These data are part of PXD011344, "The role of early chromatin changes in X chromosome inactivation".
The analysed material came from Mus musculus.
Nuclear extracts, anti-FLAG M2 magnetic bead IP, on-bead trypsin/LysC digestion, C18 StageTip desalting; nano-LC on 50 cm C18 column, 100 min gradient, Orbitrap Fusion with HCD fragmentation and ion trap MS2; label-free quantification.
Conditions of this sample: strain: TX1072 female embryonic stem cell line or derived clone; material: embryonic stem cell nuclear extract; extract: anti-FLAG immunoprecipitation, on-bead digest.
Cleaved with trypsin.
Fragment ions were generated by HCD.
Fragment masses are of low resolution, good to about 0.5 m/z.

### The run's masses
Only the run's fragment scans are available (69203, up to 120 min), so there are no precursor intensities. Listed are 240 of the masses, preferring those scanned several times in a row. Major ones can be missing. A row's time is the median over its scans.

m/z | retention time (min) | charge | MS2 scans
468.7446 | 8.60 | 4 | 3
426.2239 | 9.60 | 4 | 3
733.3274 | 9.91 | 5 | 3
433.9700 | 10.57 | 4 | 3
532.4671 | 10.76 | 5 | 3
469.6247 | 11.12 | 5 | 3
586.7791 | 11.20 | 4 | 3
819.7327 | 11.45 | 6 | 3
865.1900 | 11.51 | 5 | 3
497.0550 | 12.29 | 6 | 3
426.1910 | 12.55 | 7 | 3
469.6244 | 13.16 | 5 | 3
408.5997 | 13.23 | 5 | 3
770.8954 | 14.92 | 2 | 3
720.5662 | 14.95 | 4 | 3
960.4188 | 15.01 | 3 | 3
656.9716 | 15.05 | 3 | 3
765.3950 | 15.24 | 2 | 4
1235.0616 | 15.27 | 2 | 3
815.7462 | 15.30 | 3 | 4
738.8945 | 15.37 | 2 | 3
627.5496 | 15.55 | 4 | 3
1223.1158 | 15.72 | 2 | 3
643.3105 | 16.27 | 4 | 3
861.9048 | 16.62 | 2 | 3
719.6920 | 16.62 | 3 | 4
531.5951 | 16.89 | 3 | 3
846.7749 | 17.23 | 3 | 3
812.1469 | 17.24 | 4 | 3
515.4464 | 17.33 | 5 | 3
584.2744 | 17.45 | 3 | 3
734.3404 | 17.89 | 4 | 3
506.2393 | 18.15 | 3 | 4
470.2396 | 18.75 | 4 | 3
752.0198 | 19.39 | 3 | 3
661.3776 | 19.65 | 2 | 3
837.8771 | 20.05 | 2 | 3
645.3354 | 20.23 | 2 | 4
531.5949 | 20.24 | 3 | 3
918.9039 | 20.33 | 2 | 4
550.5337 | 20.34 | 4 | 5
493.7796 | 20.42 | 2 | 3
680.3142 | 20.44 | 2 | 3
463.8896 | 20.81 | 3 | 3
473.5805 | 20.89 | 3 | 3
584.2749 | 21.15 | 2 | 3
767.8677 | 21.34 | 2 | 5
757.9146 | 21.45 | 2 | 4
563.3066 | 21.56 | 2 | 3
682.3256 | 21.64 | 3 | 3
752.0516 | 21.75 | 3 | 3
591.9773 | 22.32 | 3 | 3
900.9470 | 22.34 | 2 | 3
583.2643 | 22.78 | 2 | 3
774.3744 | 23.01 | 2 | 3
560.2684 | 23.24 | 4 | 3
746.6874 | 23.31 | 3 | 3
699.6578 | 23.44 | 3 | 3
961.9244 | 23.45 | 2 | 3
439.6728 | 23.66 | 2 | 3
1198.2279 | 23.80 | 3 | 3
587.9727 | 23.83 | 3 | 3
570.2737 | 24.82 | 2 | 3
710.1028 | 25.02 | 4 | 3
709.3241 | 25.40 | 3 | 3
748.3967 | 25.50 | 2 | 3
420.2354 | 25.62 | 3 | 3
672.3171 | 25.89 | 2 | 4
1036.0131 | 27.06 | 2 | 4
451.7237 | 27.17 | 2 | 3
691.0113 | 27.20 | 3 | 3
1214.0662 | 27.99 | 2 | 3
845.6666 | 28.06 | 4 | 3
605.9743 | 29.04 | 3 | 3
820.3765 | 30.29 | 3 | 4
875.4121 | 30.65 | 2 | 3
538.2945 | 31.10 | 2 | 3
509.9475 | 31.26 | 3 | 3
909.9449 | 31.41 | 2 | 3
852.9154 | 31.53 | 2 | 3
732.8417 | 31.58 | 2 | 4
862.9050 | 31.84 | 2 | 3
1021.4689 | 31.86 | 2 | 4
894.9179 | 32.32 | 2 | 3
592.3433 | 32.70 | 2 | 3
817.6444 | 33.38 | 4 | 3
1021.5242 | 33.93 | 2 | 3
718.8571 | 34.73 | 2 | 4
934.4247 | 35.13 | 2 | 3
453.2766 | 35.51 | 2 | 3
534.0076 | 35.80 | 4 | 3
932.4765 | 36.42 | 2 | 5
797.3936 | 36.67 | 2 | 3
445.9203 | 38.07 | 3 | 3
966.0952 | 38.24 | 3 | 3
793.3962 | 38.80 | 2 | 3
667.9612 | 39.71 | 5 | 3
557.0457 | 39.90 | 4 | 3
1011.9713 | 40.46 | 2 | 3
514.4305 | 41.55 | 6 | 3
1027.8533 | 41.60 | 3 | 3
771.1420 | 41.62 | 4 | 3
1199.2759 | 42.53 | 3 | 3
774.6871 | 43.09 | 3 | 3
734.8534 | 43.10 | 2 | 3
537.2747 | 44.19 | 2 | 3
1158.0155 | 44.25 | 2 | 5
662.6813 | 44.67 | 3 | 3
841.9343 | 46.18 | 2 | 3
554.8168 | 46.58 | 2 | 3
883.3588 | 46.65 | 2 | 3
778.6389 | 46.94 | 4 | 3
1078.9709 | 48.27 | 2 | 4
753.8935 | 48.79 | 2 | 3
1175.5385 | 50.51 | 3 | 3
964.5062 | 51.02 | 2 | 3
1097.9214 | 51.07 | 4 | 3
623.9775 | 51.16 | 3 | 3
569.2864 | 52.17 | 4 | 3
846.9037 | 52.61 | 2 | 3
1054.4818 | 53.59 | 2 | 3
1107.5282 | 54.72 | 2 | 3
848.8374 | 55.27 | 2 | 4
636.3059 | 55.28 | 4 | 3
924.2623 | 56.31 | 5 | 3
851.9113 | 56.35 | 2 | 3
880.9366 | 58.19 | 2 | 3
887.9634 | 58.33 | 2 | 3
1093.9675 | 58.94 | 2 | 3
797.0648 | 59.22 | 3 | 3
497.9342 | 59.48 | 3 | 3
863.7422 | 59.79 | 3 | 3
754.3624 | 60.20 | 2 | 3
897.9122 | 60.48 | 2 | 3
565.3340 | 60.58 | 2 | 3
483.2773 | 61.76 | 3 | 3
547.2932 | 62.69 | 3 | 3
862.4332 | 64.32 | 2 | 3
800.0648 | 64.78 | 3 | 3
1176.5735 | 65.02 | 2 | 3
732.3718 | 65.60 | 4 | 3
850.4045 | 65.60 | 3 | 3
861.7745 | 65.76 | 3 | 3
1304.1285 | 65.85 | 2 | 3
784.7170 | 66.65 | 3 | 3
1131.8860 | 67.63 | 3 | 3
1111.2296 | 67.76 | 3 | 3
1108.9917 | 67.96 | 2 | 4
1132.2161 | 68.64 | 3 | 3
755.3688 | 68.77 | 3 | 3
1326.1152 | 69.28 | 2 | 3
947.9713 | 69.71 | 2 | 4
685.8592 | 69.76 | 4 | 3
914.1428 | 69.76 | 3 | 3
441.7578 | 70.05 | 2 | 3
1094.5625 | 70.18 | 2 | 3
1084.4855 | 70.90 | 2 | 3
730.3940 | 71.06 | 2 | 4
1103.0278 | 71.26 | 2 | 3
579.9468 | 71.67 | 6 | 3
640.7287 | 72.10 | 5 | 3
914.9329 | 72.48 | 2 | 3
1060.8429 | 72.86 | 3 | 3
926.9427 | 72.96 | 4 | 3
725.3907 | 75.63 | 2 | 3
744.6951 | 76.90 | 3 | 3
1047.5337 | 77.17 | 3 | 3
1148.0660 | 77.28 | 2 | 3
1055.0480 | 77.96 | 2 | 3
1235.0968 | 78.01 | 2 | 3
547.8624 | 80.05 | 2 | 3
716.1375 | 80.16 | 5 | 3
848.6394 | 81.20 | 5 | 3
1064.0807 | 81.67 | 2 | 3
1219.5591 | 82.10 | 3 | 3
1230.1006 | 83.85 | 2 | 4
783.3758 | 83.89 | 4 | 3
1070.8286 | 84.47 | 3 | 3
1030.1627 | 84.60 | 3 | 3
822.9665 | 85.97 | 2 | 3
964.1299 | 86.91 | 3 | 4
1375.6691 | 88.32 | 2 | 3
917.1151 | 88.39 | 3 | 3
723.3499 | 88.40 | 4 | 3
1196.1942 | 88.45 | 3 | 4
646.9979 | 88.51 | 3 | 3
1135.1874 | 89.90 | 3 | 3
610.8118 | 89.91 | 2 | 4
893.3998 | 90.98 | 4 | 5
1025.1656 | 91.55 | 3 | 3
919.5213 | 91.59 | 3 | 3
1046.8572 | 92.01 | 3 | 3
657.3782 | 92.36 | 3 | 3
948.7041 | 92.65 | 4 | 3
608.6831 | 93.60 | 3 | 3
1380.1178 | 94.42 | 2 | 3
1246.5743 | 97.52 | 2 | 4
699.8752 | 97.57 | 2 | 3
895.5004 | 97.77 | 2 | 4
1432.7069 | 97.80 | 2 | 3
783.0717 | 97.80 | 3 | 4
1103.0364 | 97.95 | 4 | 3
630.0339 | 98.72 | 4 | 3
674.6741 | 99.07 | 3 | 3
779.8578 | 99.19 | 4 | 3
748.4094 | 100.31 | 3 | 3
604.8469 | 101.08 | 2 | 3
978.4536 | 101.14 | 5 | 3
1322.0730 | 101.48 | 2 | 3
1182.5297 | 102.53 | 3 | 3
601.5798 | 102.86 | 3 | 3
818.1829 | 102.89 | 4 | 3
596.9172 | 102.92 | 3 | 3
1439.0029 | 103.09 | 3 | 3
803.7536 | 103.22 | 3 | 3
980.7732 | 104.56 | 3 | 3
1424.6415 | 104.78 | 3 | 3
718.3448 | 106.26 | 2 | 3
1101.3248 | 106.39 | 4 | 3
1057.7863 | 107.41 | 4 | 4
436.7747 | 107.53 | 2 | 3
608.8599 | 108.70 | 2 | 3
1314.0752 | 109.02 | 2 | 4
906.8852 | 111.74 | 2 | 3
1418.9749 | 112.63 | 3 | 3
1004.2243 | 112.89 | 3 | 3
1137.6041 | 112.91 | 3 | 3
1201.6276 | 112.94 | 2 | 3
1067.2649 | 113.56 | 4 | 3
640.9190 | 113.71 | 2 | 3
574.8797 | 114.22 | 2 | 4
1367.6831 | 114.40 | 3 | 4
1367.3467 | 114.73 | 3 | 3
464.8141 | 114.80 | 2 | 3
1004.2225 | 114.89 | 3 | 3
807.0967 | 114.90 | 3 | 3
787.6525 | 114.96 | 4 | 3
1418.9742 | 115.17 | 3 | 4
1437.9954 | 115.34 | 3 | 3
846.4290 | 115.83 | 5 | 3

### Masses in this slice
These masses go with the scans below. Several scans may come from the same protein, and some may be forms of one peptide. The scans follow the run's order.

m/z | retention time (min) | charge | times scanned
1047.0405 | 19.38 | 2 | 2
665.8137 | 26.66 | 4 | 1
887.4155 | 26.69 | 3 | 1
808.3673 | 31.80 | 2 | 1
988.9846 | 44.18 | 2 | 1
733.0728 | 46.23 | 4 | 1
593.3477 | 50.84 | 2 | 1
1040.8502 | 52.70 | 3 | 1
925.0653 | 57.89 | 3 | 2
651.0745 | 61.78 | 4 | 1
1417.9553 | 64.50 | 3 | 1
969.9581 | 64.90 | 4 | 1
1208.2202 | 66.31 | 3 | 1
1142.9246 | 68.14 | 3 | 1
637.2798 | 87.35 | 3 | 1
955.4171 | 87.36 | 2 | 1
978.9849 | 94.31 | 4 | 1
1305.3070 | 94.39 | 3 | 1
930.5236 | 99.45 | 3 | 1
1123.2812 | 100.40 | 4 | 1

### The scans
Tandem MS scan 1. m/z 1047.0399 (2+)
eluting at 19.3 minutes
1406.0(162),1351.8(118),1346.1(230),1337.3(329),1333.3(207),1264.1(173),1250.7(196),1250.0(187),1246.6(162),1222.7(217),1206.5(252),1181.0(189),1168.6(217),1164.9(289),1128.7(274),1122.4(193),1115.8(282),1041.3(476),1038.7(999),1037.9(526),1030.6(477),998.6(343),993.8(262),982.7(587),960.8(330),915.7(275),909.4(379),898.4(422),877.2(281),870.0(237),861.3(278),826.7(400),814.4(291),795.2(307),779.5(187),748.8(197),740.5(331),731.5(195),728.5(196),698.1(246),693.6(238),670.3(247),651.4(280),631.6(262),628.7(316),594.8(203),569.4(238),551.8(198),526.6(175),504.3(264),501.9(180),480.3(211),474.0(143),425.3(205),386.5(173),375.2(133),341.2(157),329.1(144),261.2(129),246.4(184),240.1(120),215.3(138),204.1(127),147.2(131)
Peaks accounted for: none made
Putative peptide: no peptide assigned

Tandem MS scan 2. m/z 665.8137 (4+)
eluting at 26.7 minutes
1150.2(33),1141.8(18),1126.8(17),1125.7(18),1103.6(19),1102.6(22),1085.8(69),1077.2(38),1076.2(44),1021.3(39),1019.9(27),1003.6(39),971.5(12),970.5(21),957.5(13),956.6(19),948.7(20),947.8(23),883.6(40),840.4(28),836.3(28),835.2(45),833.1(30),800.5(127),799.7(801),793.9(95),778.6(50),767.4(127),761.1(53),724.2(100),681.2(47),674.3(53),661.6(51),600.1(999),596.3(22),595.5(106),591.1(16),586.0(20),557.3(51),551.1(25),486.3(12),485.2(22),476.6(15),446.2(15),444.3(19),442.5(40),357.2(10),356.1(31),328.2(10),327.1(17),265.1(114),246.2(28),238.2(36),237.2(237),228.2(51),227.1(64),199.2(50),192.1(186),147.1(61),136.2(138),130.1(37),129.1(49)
Peaks accounted for: 147.1 = y1 +K, 246.2 = y2 +V, 442.5 = y8^2, 778.6 = y14^2, 835.2 = y15^2 +L, 595.5 = y16^3 +D, 1021.3 = y18^2 +EQ, 1085.8 = y19^2 +E, 724.2 = y19^3, 1150.2 = y20^2 +E, 767.4 = y20^3, 799.7 = y21^3 +P, 265.1 = b2 +YT, 129.1 = y1-H2O, 237.2 = a2, 136.2 = immonium Y
Putative peptide: YTPEEEQDLEKQGTEHDGQSLVK, 99%

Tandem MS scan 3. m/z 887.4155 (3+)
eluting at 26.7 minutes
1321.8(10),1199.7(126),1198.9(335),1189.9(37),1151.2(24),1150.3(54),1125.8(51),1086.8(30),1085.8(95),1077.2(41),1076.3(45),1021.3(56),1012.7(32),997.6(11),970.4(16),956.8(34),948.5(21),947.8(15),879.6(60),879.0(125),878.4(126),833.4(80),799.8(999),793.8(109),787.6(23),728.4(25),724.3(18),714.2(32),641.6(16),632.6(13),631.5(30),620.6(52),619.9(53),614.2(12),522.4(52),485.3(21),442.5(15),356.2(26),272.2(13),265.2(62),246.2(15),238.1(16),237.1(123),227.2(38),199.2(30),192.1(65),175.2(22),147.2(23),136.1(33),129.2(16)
The same neutral mass as scan 2, in a different charge state and at about the same time. Shared peaks include that scan's b2, y1, y2, y18^2, y19^2, y20^2 and y21^3.
Peaks accounted for: 147.2 = y1 +K, 246.2 = y2 +V, 631.5 = y6, 714.2 = y13^2, 956.8 = y17^2, 1021.3 = y18^2 +E, 1085.8 = y19^2 +E, 1150.3 = y20^2 +E, 1198.9 = y21^2 +P, 799.8 = y21^3, 833.4 = y22^3 +T, 265.2 = b2 +YT, 728.4 = y7-H2O, 237.1 = a2, 793.8 = y21-H2O^3 or y21-NH3^3, 632.6 = y6 iso1
Putative peptide: YTPEEEQDLEKQGTEHDGQSLVK, 99%

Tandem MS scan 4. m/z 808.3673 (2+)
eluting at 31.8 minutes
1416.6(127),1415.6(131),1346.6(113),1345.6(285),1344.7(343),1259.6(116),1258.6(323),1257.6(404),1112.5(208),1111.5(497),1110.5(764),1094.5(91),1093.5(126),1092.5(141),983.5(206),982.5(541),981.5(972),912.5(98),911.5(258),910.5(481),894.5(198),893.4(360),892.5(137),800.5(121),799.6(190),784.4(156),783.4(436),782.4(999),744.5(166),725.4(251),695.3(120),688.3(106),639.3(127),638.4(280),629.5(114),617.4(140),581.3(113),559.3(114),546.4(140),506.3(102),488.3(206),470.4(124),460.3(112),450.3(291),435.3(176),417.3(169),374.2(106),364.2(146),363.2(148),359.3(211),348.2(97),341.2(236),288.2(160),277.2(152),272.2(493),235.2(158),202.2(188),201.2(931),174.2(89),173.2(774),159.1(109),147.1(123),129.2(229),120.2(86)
Peaks accounted for: 147.1 = y1 +K, 363.2 = y3 +SE, 450.3 = y4 +S, 581.3 = y5 +M, 638.4 = y6 +G, 725.4 = y7 +S, 782.4 = y8 +G, 910.5 = y9 +Q, 981.5 = y10 +A, 1110.5 = y11 +E, 1257.6 = y12 +F, 629.5 = y12^2, 1344.7 = y13 +S, 1415.6 = y14 +A, 201.2 = b2 +SL, 272.2 = b3 +A, 359.3 = b4 +S, 506.3 = b5 +F, 129.2 = y1-H2O, 893.4 = y9-NH3, 1092.5 = y11-H2O, 341.2 = b4-H2O, 488.3 = b5-H2O, 617.4 = b6-H2O, 688.3 = b7-H2O, 173.2 = a2, 799.6 = prec-H2O^2, 120.2 = immonium F, 639.3 = y6 iso1, 783.4 = y8 iso1, 894.5 = y9-NH3 iso1, 911.5 = y9 iso1, 982.5 = y10 iso1, 1111.5 = y11 iso1, 1258.6 = y12 iso1, 1345.6 = y13 iso1, 1416.6 = y14 iso1
Putative peptide: SLASFEAQGSGMSSEK, 99%

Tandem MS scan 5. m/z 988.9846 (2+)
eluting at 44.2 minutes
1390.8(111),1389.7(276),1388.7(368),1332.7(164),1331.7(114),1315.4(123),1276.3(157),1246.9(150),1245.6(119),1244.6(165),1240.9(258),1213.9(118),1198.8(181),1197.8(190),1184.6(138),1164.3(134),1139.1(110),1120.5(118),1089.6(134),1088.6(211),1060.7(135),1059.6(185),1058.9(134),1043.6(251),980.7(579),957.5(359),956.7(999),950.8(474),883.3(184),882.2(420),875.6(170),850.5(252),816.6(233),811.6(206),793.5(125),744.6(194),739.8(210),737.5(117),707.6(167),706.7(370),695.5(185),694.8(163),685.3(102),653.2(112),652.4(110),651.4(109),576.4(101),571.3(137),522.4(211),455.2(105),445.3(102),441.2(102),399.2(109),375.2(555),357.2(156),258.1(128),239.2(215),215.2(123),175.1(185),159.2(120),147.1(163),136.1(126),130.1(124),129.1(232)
Peaks accounted for: 147.1 = y1 +K, 375.2 = y3 +PM, 522.4 = y4 +F, 651.4 = y5 +E, 850.5 = y7 +AQ, 1088.6 = y9 +TH, 1244.6 = y11 +GV, 1331.7 = y12 +S, 1388.7 = y13 +G, 744.6 = y14^2 +V, 816.6 = y16^2 +GS, 882.2 = y17^2 +M, 215.2 = b2 +LT, 129.1 = y1-H2O, 357.2 = y3-H2O, 571.3 = b6-H2O, 1089.6 = y9 iso1, 1245.6 = y11 iso1, 1389.7 = y13 iso1
Putative peptide: LTMGSVGSGVTHAQEFPMK, 99%

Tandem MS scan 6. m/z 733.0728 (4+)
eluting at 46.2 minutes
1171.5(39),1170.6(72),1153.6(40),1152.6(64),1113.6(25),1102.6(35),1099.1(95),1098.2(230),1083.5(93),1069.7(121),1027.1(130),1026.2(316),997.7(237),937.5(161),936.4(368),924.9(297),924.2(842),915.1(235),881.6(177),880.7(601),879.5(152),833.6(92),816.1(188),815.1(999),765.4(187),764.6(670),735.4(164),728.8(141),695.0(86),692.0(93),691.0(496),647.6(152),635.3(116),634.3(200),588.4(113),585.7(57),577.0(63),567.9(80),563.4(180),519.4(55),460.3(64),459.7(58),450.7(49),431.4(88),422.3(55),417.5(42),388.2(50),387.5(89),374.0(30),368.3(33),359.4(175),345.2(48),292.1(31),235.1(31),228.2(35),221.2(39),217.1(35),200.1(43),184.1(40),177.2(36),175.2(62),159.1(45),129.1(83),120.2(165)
Peaks accounted for: 175.2 = y1 +R, 388.2 = y3 +GR, 647.6 = y12^2, 691.0 = y13^2 +S, 764.6 = y14^2 +F, 815.1 = y15^2 +T, 880.7 = y16^2 +M, 924.2 = y17^2 +S, 997.7 = y18^2 +F, 1026.2 = y19^2 +G, 1069.7 = y20^2 +S, 1098.2 = y21^2 +G, 563.4 = b5, 634.3 = b6 +A, 735.4 = b7 +T, 368.3 = b7^2, 879.5 = b9 +GS, 936.4 = b10 +G, 1083.5 = b11 +F, 1170.6 = b12 +S, 1102.6 = y10-NH3, 915.1 = y17-H2O^2, 129.1 = a1, 431.4 = b4-NH3 or b9-H2O^2, 728.8 = prec-H2O^4, 120.2 = immonium F, 937.5 = b10 iso1, 1171.5 = b12 iso1
Putative peptide: RGSFDATGSGFSMTFSSSSYSSSGYGRR, 99%

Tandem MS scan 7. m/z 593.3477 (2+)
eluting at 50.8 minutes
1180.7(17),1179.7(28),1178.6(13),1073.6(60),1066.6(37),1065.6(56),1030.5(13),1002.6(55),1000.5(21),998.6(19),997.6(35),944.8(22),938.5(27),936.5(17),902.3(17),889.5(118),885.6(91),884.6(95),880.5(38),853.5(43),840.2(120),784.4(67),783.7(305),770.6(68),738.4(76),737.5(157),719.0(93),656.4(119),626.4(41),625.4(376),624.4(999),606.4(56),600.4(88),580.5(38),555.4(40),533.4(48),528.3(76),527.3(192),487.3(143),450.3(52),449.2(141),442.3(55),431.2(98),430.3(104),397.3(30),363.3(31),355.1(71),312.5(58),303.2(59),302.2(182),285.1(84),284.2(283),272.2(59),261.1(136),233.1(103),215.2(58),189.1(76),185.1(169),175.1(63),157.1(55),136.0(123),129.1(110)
Peaks accounted for: 430.3 = y4, 527.3 = y5 +P, 624.4 = y6 +P, 737.5 = y7 +I, 884.6 = y8 +F, 997.6 = y9 +I, 189.1 = b2 +ST, 302.2 = b3 +I, 449.2 = b4 +F, 853.5 = b8, 129.1 = y1-H2O, 606.4 = y6-H2O, 284.2 = b3-H2O, 450.3 = b4 iso1, 528.3 = y5 iso1, 625.4 = y6 iso1, 998.6 = y9 iso1
Putative peptide: STIFIPPPSVK, 99%

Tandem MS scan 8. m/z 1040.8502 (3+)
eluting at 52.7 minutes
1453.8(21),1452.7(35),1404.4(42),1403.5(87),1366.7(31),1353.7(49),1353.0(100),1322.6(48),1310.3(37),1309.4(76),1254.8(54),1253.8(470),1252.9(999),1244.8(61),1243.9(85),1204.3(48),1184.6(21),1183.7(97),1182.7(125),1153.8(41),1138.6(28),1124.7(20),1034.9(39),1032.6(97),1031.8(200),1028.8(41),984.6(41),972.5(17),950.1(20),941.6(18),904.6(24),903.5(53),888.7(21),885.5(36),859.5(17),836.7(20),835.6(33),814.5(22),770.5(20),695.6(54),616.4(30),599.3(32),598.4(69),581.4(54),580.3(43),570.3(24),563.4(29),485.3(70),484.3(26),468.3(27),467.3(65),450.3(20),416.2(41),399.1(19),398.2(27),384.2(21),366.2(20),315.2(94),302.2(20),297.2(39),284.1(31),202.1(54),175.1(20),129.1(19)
Peaks accounted for: 175.1 = y1 +R, 885.5 = y8, 972.5 = y9 +S, 1182.7 = y11 +PL, 1366.7 = y13 +LA, 1028.8 = y19^2, 1204.3 = y22^2 +TYS, 1252.9 = y23^2 +P, 1309.4 = y24^2 +L, 1353.0 = y25^2 +S, 1403.5 = y26^2 +T, 202.1 = b2 +NS, 315.2 = b3 +L, 416.2 = b4 +T, 616.4 = b6 +SL, 1243.9 = y23-H2O^2, 297.2 = b3-H2O, 398.2 = b4-H2O, 485.3 = b5-H2O, 598.4 = b6-H2O, 1183.7 = y11 iso1
Putative peptide: NSLTSLPTYSSSYSQHLAPLSASTSHINR selected as M+1, 85%

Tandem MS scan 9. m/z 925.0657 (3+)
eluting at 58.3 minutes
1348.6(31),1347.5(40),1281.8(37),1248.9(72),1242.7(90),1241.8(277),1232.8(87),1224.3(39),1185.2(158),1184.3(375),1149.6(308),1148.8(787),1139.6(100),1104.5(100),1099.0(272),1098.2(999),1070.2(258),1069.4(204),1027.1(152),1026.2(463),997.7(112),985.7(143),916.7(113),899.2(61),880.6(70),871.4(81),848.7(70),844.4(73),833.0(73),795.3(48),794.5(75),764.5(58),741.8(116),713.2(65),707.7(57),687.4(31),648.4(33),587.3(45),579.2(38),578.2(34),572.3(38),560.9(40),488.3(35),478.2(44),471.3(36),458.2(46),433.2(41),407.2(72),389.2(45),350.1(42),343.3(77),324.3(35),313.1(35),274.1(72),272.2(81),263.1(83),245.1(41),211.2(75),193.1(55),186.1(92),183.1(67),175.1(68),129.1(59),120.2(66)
Against scan 6, the neutral mass is about 156.09 Da lighter. The peaks in common include scan 6's y1, y16^2, y18^2, y19^2, y20^2 and y21^2. Shifted by that mass: scan 6's b5 to 407.2 (b4 here), b6 to 478.2 (b5 here), b7 to 579.2 (b6 here).
Peaks accounted for: 175.1 = y1 +R, 880.6 = y16^2, 997.7 = y18^2 +FS, 1026.2 = y19^2 +G, 1069.4 = y20^2 +S, 1098.2 = y21^2 +G, 1148.8 = y22^2 +T, 1184.3 = y23^2 +A, 1241.8 = y24^2 +D, 407.2 = b4, 478.2 = b5 +A, 579.2 = b6 +T, 313.1 = y2-H2O, 1139.6 = y22-H2O^2, 1232.8 = y24-H2O^2, 274.1 = b3-H2O, 389.2 = b4-H2O, 871.4 = b18^2 or y16-H2O^2, 120.2 = immonium F
Putative peptide: GSFDATGSGFSMTFSSSSYSSSGYGRR, 90%

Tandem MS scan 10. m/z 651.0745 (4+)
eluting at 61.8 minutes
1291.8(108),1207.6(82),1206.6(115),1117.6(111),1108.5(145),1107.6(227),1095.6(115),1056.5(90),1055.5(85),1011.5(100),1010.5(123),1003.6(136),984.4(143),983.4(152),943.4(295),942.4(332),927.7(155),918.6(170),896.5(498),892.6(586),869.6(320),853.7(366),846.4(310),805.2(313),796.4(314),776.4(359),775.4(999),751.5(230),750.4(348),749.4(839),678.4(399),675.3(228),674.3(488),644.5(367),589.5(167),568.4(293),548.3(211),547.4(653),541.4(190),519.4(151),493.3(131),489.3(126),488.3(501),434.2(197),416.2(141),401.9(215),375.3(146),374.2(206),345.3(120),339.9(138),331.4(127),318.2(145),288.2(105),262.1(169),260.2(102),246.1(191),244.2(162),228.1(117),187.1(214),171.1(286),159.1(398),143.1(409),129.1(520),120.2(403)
Peaks accounted for: 246.1 = y2 +AR, 374.2 = y3 +Q, 488.3 = y4 +N, 674.3 = y5 +W, 775.4 = y6 +T, 846.4 = y7 +A, 1107.6 = y9 +NF, 1206.6 = y10 +V, 796.4 = y14^2, 853.7 = y15^2 +N, 434.2 = b3 +RYN, 547.4 = b4 +I, 678.4 = b5 +M, 339.9 = b5^2, 749.4 = b6 +A, 896.5 = b7 +F, 1010.5 = b8 +N, 541.4 = b9^2 +A, 805.2 = b14^2, 228.1 = y2-H2O, 416.2 = b3-H2O, 869.6 = b15-H2O^2, 129.1 = a1, 120.2 = immonium F, 159.1 = immonium W, 489.3 = y4 iso1, 548.3 = b4 iso1, 675.3 = y5 iso1, 750.4 = b6 iso1, 776.4 = y6 iso1, 1011.5 = b8 iso1, 1108.5 = y9 iso1, 1207.6 = y10 iso1
Putative peptide: RYNIMAFNAADKVNFATWNQAR, 99%

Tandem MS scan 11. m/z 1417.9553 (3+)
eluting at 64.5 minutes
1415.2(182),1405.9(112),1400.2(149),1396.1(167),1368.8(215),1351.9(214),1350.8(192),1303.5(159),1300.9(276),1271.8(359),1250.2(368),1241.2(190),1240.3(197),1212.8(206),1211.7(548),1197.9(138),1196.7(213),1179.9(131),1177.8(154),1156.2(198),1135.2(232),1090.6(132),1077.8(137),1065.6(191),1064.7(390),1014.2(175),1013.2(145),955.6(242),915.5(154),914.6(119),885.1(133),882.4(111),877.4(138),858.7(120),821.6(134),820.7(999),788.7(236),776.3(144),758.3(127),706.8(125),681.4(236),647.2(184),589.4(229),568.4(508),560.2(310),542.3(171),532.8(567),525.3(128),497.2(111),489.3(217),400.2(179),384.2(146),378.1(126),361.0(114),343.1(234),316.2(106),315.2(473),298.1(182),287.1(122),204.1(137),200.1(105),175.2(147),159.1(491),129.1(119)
Peaks accounted for: 175.2 = y1 +R, 400.2 = y4 +PAG, 568.4 = y6 +PA, 681.4 = y7 +L, 1064.7 = y11, 532.8 = y11^2, 1177.8 = y12 +L, 589.4 = y12^2, 955.6 = y18^2, 1013.2 = y19^2 +D, 1077.8 = y20^2 +E, 1135.2 = y21^2 +D, 1350.8 = y25^2, 1415.2 = y26^2 +E, 489.3 = b4, 560.2 = b5 +A, 776.3 = b7 +SE, 877.4 = b8 +T, 343.1 = b3-H2O, 542.3 = b5-H2O, 758.3 = b7-H2O, 1303.5 = b12-H2O, 647.2 = b6 or y13^2, 159.1 = immonium W, 1065.6 = y11 iso1
Putative peptide: SSWQASETEDLSTETTTQDEDEDDEEDLPGTKLPAPAGR selected as M+1, 85%

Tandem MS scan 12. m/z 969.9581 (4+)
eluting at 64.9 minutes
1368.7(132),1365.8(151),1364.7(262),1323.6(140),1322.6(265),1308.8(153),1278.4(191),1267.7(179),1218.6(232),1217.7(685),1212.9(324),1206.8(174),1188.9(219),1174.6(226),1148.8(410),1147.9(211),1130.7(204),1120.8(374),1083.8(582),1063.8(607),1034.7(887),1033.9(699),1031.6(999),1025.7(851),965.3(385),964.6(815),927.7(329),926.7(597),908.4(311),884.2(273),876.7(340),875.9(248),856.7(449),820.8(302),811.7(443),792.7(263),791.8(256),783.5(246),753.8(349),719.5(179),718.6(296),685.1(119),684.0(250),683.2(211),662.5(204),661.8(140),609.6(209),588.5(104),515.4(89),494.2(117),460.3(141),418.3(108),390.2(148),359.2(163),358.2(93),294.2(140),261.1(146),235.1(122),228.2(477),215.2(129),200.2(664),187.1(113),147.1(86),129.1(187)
Peaks accounted for: 147.1 = y1 +K, 418.3 = y4 +SLA, 1031.6 = y10, 1130.7 = y11 +V, 1267.7 = y12 +H, 1364.7 = y13 +P, 683.2 = y13^2, 811.7 = y16^2 +GEA, 875.9 = y17^2 +E, 926.7 = y18^2 +T, 1033.9 = y20^2 +QS, 1083.8 = y21^2 +V, 1212.9 = y23^2 +EE, 1278.4 = y24^2 +M, 1217.7 = y33^3, 228.2 = b2 +NI, 359.2 = b3 +M, 460.3 = b4 +T, 1322.6 = b11, 661.8 = b11^2, 791.8 = b13^2 +ME, 856.7 = b14^2 +E, 1063.8 = b18^2, 129.1 = y1-H2O, 200.2 = a2 or y2-H2O, 588.5 = b5 or b10-H2O^2, 718.6 = y14^2 or b12-H2O^2, 1323.6 = b11 iso1, 1365.8 = y13 iso1
Putative peptide: NIMTQQKDSFEMEEVQSTEGEAPHVPATCQLSLAK, 99%

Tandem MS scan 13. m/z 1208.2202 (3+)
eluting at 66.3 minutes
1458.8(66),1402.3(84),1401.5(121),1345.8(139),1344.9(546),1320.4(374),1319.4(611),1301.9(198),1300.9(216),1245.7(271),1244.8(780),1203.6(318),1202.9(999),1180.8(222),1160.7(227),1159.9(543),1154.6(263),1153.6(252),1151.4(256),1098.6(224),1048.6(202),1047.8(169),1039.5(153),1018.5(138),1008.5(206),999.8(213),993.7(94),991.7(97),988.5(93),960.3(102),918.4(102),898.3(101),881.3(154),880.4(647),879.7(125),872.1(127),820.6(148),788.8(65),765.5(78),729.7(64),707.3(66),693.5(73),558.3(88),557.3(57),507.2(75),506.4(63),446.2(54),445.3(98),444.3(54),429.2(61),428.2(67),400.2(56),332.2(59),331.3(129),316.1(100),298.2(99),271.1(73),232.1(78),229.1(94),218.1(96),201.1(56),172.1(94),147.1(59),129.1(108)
Peaks accounted for: 147.1 = y1 +K, 218.1 = y2 +A, 331.3 = y3 +L, 444.3 = y4 +I, 558.3 = y5 +N, 1018.5 = y9, 765.5 = y14^2, 1180.8 = y21^2, 1244.8 = y23^2 +GA, 1300.9 = y24^2 +L, 1344.9 = y25^2 +S, 1401.5 = y26^2 +L, 1458.8 = y27^2 +D, 1151.4 = y32^3, 172.1 = b2 +NG, 229.1 = b3 +G, 316.1 = b4 +S, 232.1 = b5^2 +F, 707.3 = b7 +ED, 1047.8 = b20^2, 1153.6 = b22^2 +PD, 1159.9 = b33^3, 129.1 = y1-H2O, 298.2 = b4-H2O, 918.4 = b9-NH3, 445.3 = b5-H2O or y8^2
Putative peptide: NGGSFEDDLSLGAEANHLHEPDAQ[Deamidated]VENCNNILAK, 50%; NGGSFEDDLSLGAEAN[Deamidated]HLHEPDAQVENCNNILAK, 25%

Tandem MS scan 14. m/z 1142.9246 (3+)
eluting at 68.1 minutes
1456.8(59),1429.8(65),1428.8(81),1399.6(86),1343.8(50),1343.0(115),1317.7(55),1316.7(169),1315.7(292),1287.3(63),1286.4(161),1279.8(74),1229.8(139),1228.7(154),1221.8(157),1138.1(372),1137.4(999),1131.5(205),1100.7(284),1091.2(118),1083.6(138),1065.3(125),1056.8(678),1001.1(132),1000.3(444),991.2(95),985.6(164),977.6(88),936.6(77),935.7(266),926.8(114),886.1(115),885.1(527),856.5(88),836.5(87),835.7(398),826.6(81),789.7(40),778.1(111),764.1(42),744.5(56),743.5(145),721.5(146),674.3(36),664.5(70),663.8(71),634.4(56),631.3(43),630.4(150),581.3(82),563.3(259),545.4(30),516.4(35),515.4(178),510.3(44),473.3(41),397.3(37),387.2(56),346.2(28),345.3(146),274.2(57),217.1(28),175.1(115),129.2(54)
Peaks accounted for: 175.1 = y1 +R, 274.2 = y2 +V, 387.2 = y3 +L, 515.4 = y4 +Q, 630.4 = y5 +D, 743.5 = y6 +L, 856.5 = y7 +L, 985.6 = y8 +E, 1228.7 = y10 +NE, 1315.7 = y11 +S, 1428.8 = y12 +L, 345.3 = b3 +KTD, 473.3 = b4 +K, 1083.6 = b9, 721.5 = b12^2 +KDD, 778.1 = b13^2 +L, 835.7 = b14^2 +D, 885.1 = b15^2 +V, 935.7 = b16^2 +T, 1000.3 = b17^2 +E, 1056.8 = b18^2 +L, 1221.8 = b21^2 +SNE, 1286.4 = b22^2 +E, 1343.0 = b23^2 +L, 1399.6 = b24^2 +L, 1456.8 = b25^2 +D, 826.6 = b14-H2O^2, 991.2 = b17-H2O^2, 1091.2 = b19-H2O^2, 1137.4 = prec-H2O^3, 516.4 = y4 iso1, 631.3 = y5 iso1, 744.5 = y6 iso1, 1229.8 = y10 iso1, 1316.7 = y11 iso1, 1429.8 = y12 iso1
Putative peptide: KTDKPRLEDKDDLDVTELSNEELLDQLVR, 99%

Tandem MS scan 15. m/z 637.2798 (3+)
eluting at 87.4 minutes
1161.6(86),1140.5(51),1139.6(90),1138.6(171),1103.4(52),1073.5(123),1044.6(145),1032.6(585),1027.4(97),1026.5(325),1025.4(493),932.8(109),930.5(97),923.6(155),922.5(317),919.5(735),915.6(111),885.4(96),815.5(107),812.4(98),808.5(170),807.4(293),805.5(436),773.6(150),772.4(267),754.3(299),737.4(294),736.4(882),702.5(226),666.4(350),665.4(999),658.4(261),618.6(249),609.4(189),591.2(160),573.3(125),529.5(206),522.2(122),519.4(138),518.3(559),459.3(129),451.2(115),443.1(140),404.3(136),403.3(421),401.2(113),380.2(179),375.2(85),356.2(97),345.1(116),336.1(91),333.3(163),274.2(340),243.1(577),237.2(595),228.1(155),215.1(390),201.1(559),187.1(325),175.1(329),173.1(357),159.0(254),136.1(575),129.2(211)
Peaks accounted for: 175.1 = y1 +R, 274.2 = y2 +V, 403.3 = y3 +E, 518.3 = y4 +D, 665.4 = y5 +F, 333.3 = y5^2, 736.4 = y6 +A, 807.4 = y7 +A, 922.5 = y8 +D, 1025.4 = y9 +C, 1138.6 = y10 +L, 380.2 = b3 +TYD, 451.2 = b4 +A, 522.2 = b5 +A, 609.4 = b6 +S, 772.4 = b7 +Y, 885.4 = b8 +L, 443.1 = b8^2, 1103.4 = b10 +CD, 591.2 = b6-H2O, 237.2 = a2, 754.3 = b14^2 or b7-H2O, 136.1 = immonium Y, 404.3 = y3 iso1, 519.4 = y4 iso1, 666.4 = y5 iso1, 737.4 = y6 iso1, 773.6 = b7 iso1, 808.5 = y7 iso1, 923.6 = y8 iso1, 1026.5 = y9 iso1, 1139.6 = y10 iso1
Putative peptide: TYDAASYLCDAAFDEVR, 99%

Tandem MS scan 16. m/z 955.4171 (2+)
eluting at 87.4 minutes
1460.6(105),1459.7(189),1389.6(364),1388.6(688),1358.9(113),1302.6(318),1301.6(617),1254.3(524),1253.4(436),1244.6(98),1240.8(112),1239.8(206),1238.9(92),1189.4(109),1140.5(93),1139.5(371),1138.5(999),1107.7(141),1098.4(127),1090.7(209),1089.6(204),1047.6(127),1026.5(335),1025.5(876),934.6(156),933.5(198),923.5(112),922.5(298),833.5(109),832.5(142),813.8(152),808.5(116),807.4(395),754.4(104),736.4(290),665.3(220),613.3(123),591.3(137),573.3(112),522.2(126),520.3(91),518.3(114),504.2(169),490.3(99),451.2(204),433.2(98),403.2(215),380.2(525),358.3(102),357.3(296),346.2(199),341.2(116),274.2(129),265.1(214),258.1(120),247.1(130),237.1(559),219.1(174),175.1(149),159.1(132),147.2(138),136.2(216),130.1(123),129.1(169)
Same neutral mass as scan 15, in a different charge state and at about the same time. Shared peaks include that scan's y3, y4, y5, y6, y7, y8, y9 and y10.
Peaks accounted for: 175.1 = y1 +R, 274.2 = y2 +V, 403.2 = y3 +E, 518.3 = y4 +D, 665.3 = y5 +F, 736.4 = y6 +A, 807.4 = y7 +A, 922.5 = y8 +D, 1025.5 = y9 +C, 1138.5 = y10 +L, 1301.6 = y11 +Y, 1388.6 = y12 +S, 1459.7 = y13 +A, 265.1 = b2 +TY, 380.2 = b3 +D, 451.2 = b4 +A, 522.2 = b5 +A, 247.1 = b2-H2O, 433.2 = b4-H2O, 504.2 = b5-H2O, 591.3 = b6-H2O, 754.4 = b7-H2O, 237.1 = a2, 136.2 = immonium Y, 808.5 = y7 iso1, 923.5 = y8 iso1, 1026.5 = y9 iso1, 1139.5 = y10 iso1, 1302.6 = y11 iso1, 1389.6 = y12 iso1, 1460.6 = y13 iso1
Putative peptide: TYDAASYLCDAAFDEVR, 99%

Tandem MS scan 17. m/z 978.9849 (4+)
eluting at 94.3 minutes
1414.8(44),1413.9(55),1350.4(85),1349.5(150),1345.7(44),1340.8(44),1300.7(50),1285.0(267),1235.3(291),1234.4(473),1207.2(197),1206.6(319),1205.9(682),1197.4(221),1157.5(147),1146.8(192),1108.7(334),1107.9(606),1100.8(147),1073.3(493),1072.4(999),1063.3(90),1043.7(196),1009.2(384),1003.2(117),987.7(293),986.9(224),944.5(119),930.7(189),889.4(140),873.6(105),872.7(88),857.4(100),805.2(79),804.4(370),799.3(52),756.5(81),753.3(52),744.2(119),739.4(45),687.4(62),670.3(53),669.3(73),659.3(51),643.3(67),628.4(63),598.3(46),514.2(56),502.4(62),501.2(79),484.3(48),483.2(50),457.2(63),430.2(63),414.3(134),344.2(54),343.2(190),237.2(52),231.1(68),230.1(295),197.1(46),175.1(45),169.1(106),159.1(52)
Peaks accounted for: 175.1 = y1 +R, 514.2 = y4 +AMH, 643.3 = y5 +E, 857.4 = y7 +IT, 944.5 = y8 +S, 1300.7 = y11 +EKV, 930.7 = y16^2, 986.9 = y17^2 +L, 1043.7 = y18^2 +I, 1072.4 = y19^2 +G, 1107.9 = y20^2 +A, 1157.5 = y21^2 +V, 1205.9 = y22^2 +P, 804.4 = y22^3, 1234.4 = y23^2 +G, 1285.0 = y24^2 +T, 1349.5 = y25^2 +E, 1009.2 = y28^3 +PTE, 230.1 = b2 +TQ, 343.2 = b3 +L, 414.3 = b4 +A, 501.2 = b5 +S, 687.4 = b6 +W, 889.4 = b8 +SD, 1345.7 = b12, 483.2 = b5-H2O, 669.3 = b6-H2O, 756.5 = b7-H2O, 159.1 = immonium W
Putative peptide: TQLASWSDPTEETGPVAGILDTETLEKVSITEAMHR, 99%

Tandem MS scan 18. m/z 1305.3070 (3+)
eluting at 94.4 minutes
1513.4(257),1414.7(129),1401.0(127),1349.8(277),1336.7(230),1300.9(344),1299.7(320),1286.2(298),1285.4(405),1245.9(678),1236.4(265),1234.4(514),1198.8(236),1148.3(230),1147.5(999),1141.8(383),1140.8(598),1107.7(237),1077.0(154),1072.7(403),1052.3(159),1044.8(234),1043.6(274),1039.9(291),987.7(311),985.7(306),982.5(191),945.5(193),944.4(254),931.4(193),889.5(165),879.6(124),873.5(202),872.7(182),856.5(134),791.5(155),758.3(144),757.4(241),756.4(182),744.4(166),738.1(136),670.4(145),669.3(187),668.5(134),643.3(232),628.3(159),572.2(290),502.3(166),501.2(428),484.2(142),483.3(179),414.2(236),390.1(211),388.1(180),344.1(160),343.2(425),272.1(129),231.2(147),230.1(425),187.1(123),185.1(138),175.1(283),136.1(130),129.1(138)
Peaks accounted for: none made
Putative peptide: no confident match

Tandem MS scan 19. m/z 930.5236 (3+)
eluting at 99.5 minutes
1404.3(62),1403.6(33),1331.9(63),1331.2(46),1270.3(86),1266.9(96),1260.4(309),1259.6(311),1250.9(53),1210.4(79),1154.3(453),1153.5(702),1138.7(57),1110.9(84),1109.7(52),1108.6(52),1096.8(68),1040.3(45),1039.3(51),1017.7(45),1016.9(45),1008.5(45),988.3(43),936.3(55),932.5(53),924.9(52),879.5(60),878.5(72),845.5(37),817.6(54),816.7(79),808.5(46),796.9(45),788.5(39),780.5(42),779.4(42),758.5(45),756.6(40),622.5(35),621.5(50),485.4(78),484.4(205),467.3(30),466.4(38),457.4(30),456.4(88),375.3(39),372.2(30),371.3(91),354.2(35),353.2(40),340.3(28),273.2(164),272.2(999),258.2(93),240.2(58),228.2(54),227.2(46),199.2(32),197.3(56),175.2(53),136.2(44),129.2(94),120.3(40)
Peaks accounted for: 175.2 = y1 +R, 272.2 = y2 +P, 1153.5 = y22^2, 258.2 = b2 +KE, 371.3 = b3 +L, 484.4 = b4 +I, 988.3 = b18^2, 1259.6 = b24^2, 1108.6 = y11-H2O, 1109.7 = y11-NH3, 240.2 = b2-H2O, 353.2 = b3-H2O, 466.4 = b4-H2O, 372.2 = b3 iso1, 485.4 = b4 iso1
Putative peptide: KELIPAEEALRLLDAQLATGGIVDPR selected as M+1, 40%; KELIPAEEALRLLDAQ[Deamidated]LATGGIVDPR, 25%

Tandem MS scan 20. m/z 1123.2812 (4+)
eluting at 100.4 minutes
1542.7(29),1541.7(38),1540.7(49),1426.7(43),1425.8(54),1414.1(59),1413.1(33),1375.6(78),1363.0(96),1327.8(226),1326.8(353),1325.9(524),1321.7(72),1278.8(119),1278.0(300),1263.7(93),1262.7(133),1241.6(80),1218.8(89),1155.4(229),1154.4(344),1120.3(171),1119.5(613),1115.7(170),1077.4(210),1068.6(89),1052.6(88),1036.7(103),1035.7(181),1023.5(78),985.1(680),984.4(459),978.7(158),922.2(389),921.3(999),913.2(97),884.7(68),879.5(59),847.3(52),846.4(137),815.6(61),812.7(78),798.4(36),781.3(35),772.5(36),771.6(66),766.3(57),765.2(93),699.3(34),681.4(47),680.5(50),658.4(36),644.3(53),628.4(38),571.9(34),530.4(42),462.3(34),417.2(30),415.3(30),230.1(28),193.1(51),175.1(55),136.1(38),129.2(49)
Peaks accounted for: 175.1 = y1 +R, 417.2 = y3 +LE, 530.4 = y4 +L, 658.4 = y5 +Q, 771.6 = y6 +L, 1035.7 = y8 +TY, 1262.7 = y10 +NL, 765.2 = y12^2 +HE, 815.6 = y13^2 +T, 921.3 = y15^2 +PN, 1154.4 = y19^2, 812.7 = y20^3 +K, 846.4 = y21^3 +T, 884.7 = y22^3 +D, 984.4 = y25^3 +PSD, 571.9 = b9^2, 1241.6 = b10 +V, 1425.8 = b12 +LA, 1540.7 = b13 +D, 193.1 = a2, 978.7 = y16^2 or y25-NH3^3, 1325.9 = b23^2 or y22^2, 136.1 = immonium Y, 772.5 = y6 iso1, 1036.7 = y8 iso1, 1263.7 = y10 iso1, 1426.7 = b12 iso1, 1541.7 = b13 iso1
Putative peptide: GYFDEEMNRVLADPSDDTKGFFDPNTHENLTYLQLLER, 99%

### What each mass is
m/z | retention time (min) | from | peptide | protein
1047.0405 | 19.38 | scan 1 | no label | -
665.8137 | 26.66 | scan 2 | YTPEEEQDLEKQGTEHDGQSLVK | Itprid2
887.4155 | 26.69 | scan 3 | YTPEEEQDLEKQGTEHDGQSLVK | Itprid2
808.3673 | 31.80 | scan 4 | SLASFEAQGSGMSSEK | Itprid2
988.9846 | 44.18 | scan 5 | LTMGSVGSGVTHAQEFPMK | Lzts3
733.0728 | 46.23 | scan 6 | RGSFDATGSGFSMTFSSSSYSSSGYGRR | Plec
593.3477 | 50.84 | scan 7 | STIFIPPPSVK | Itprid2
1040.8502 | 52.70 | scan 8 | NSLTSLPTYSSSYSQHLAPLSASTSHINR selected as M+1 | Lzts3
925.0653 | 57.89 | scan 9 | GSFDATGSGFSMTFSSSSYSSSGYGRR | Plec
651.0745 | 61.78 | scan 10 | RYNIMAFNAADKVNFATWNQAR | Gtf2f1
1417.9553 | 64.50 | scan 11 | SSWQASETEDLSTETTTQDEDEDDEEDLPGTKLPAPAGR selected as M+1 | Itprid2
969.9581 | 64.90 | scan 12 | NIMTQQKDSFEMEEVQSTEGEAPHVPATCQLSLAK | Itprid2
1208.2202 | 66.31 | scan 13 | NGGSFEDDLSLGAEANHLHEPDAQ[Deamidated]VENCNNILAK (uncertain) | Itprid2, if the peptide is right
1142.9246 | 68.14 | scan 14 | KTDKPRLEDKDDLDVTELSNEELLDQLVR | Tmpo
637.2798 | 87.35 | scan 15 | TYDAASYLCDAAFDEVR | Tmpo
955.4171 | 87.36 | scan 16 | TYDAASYLCDAAFDEVR | Tmpo
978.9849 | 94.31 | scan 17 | TQLASWSDPTEETGPVAGILDTETLEKVSITEAMHR | Plec
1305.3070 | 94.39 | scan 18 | no label | -
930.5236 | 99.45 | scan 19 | KELIPAEEALRLLDAQLATGGIVDPR selected as M+1 (only a guess) | Plec, if the peptide is right
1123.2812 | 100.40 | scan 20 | GYFDEEMNRVLADPSDDTKGFFDPNTHENLTYLQLLER | Plec

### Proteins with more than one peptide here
- Scans 2, 3, 4, 7, 11 and 12: 5 peptides of Protein ITPRID2 (Itprid2, Q922B9). These scans cover residues 30-68, 457-491, 664-679 and 774-807 of its 1252 residues. Scan 13 may belong here too.
- Scans 5 and 8: 2 peptides of Leucine zipper putative tumor suppressor 3 (Lzts3, A2AHG0). These scans cover residues 65-83 and 252-280 of its 700 residues.
- Scans 6, 9, 17 and 20: 4 peptides of Plectin (Plec, Q9QXS1). These scans cover residues 3636-3673, 4409-4444 and 4647-4674 of its 4691 residues. Scan 19 may belong here too.
- Scans 14, 15 and 16: 2 peptides of Lamina-associated polypeptide 2, isoforms alpha/zeta (Tmpo, Q61033). These scans cover residues 97-125 and 620-636 of its 693 residues.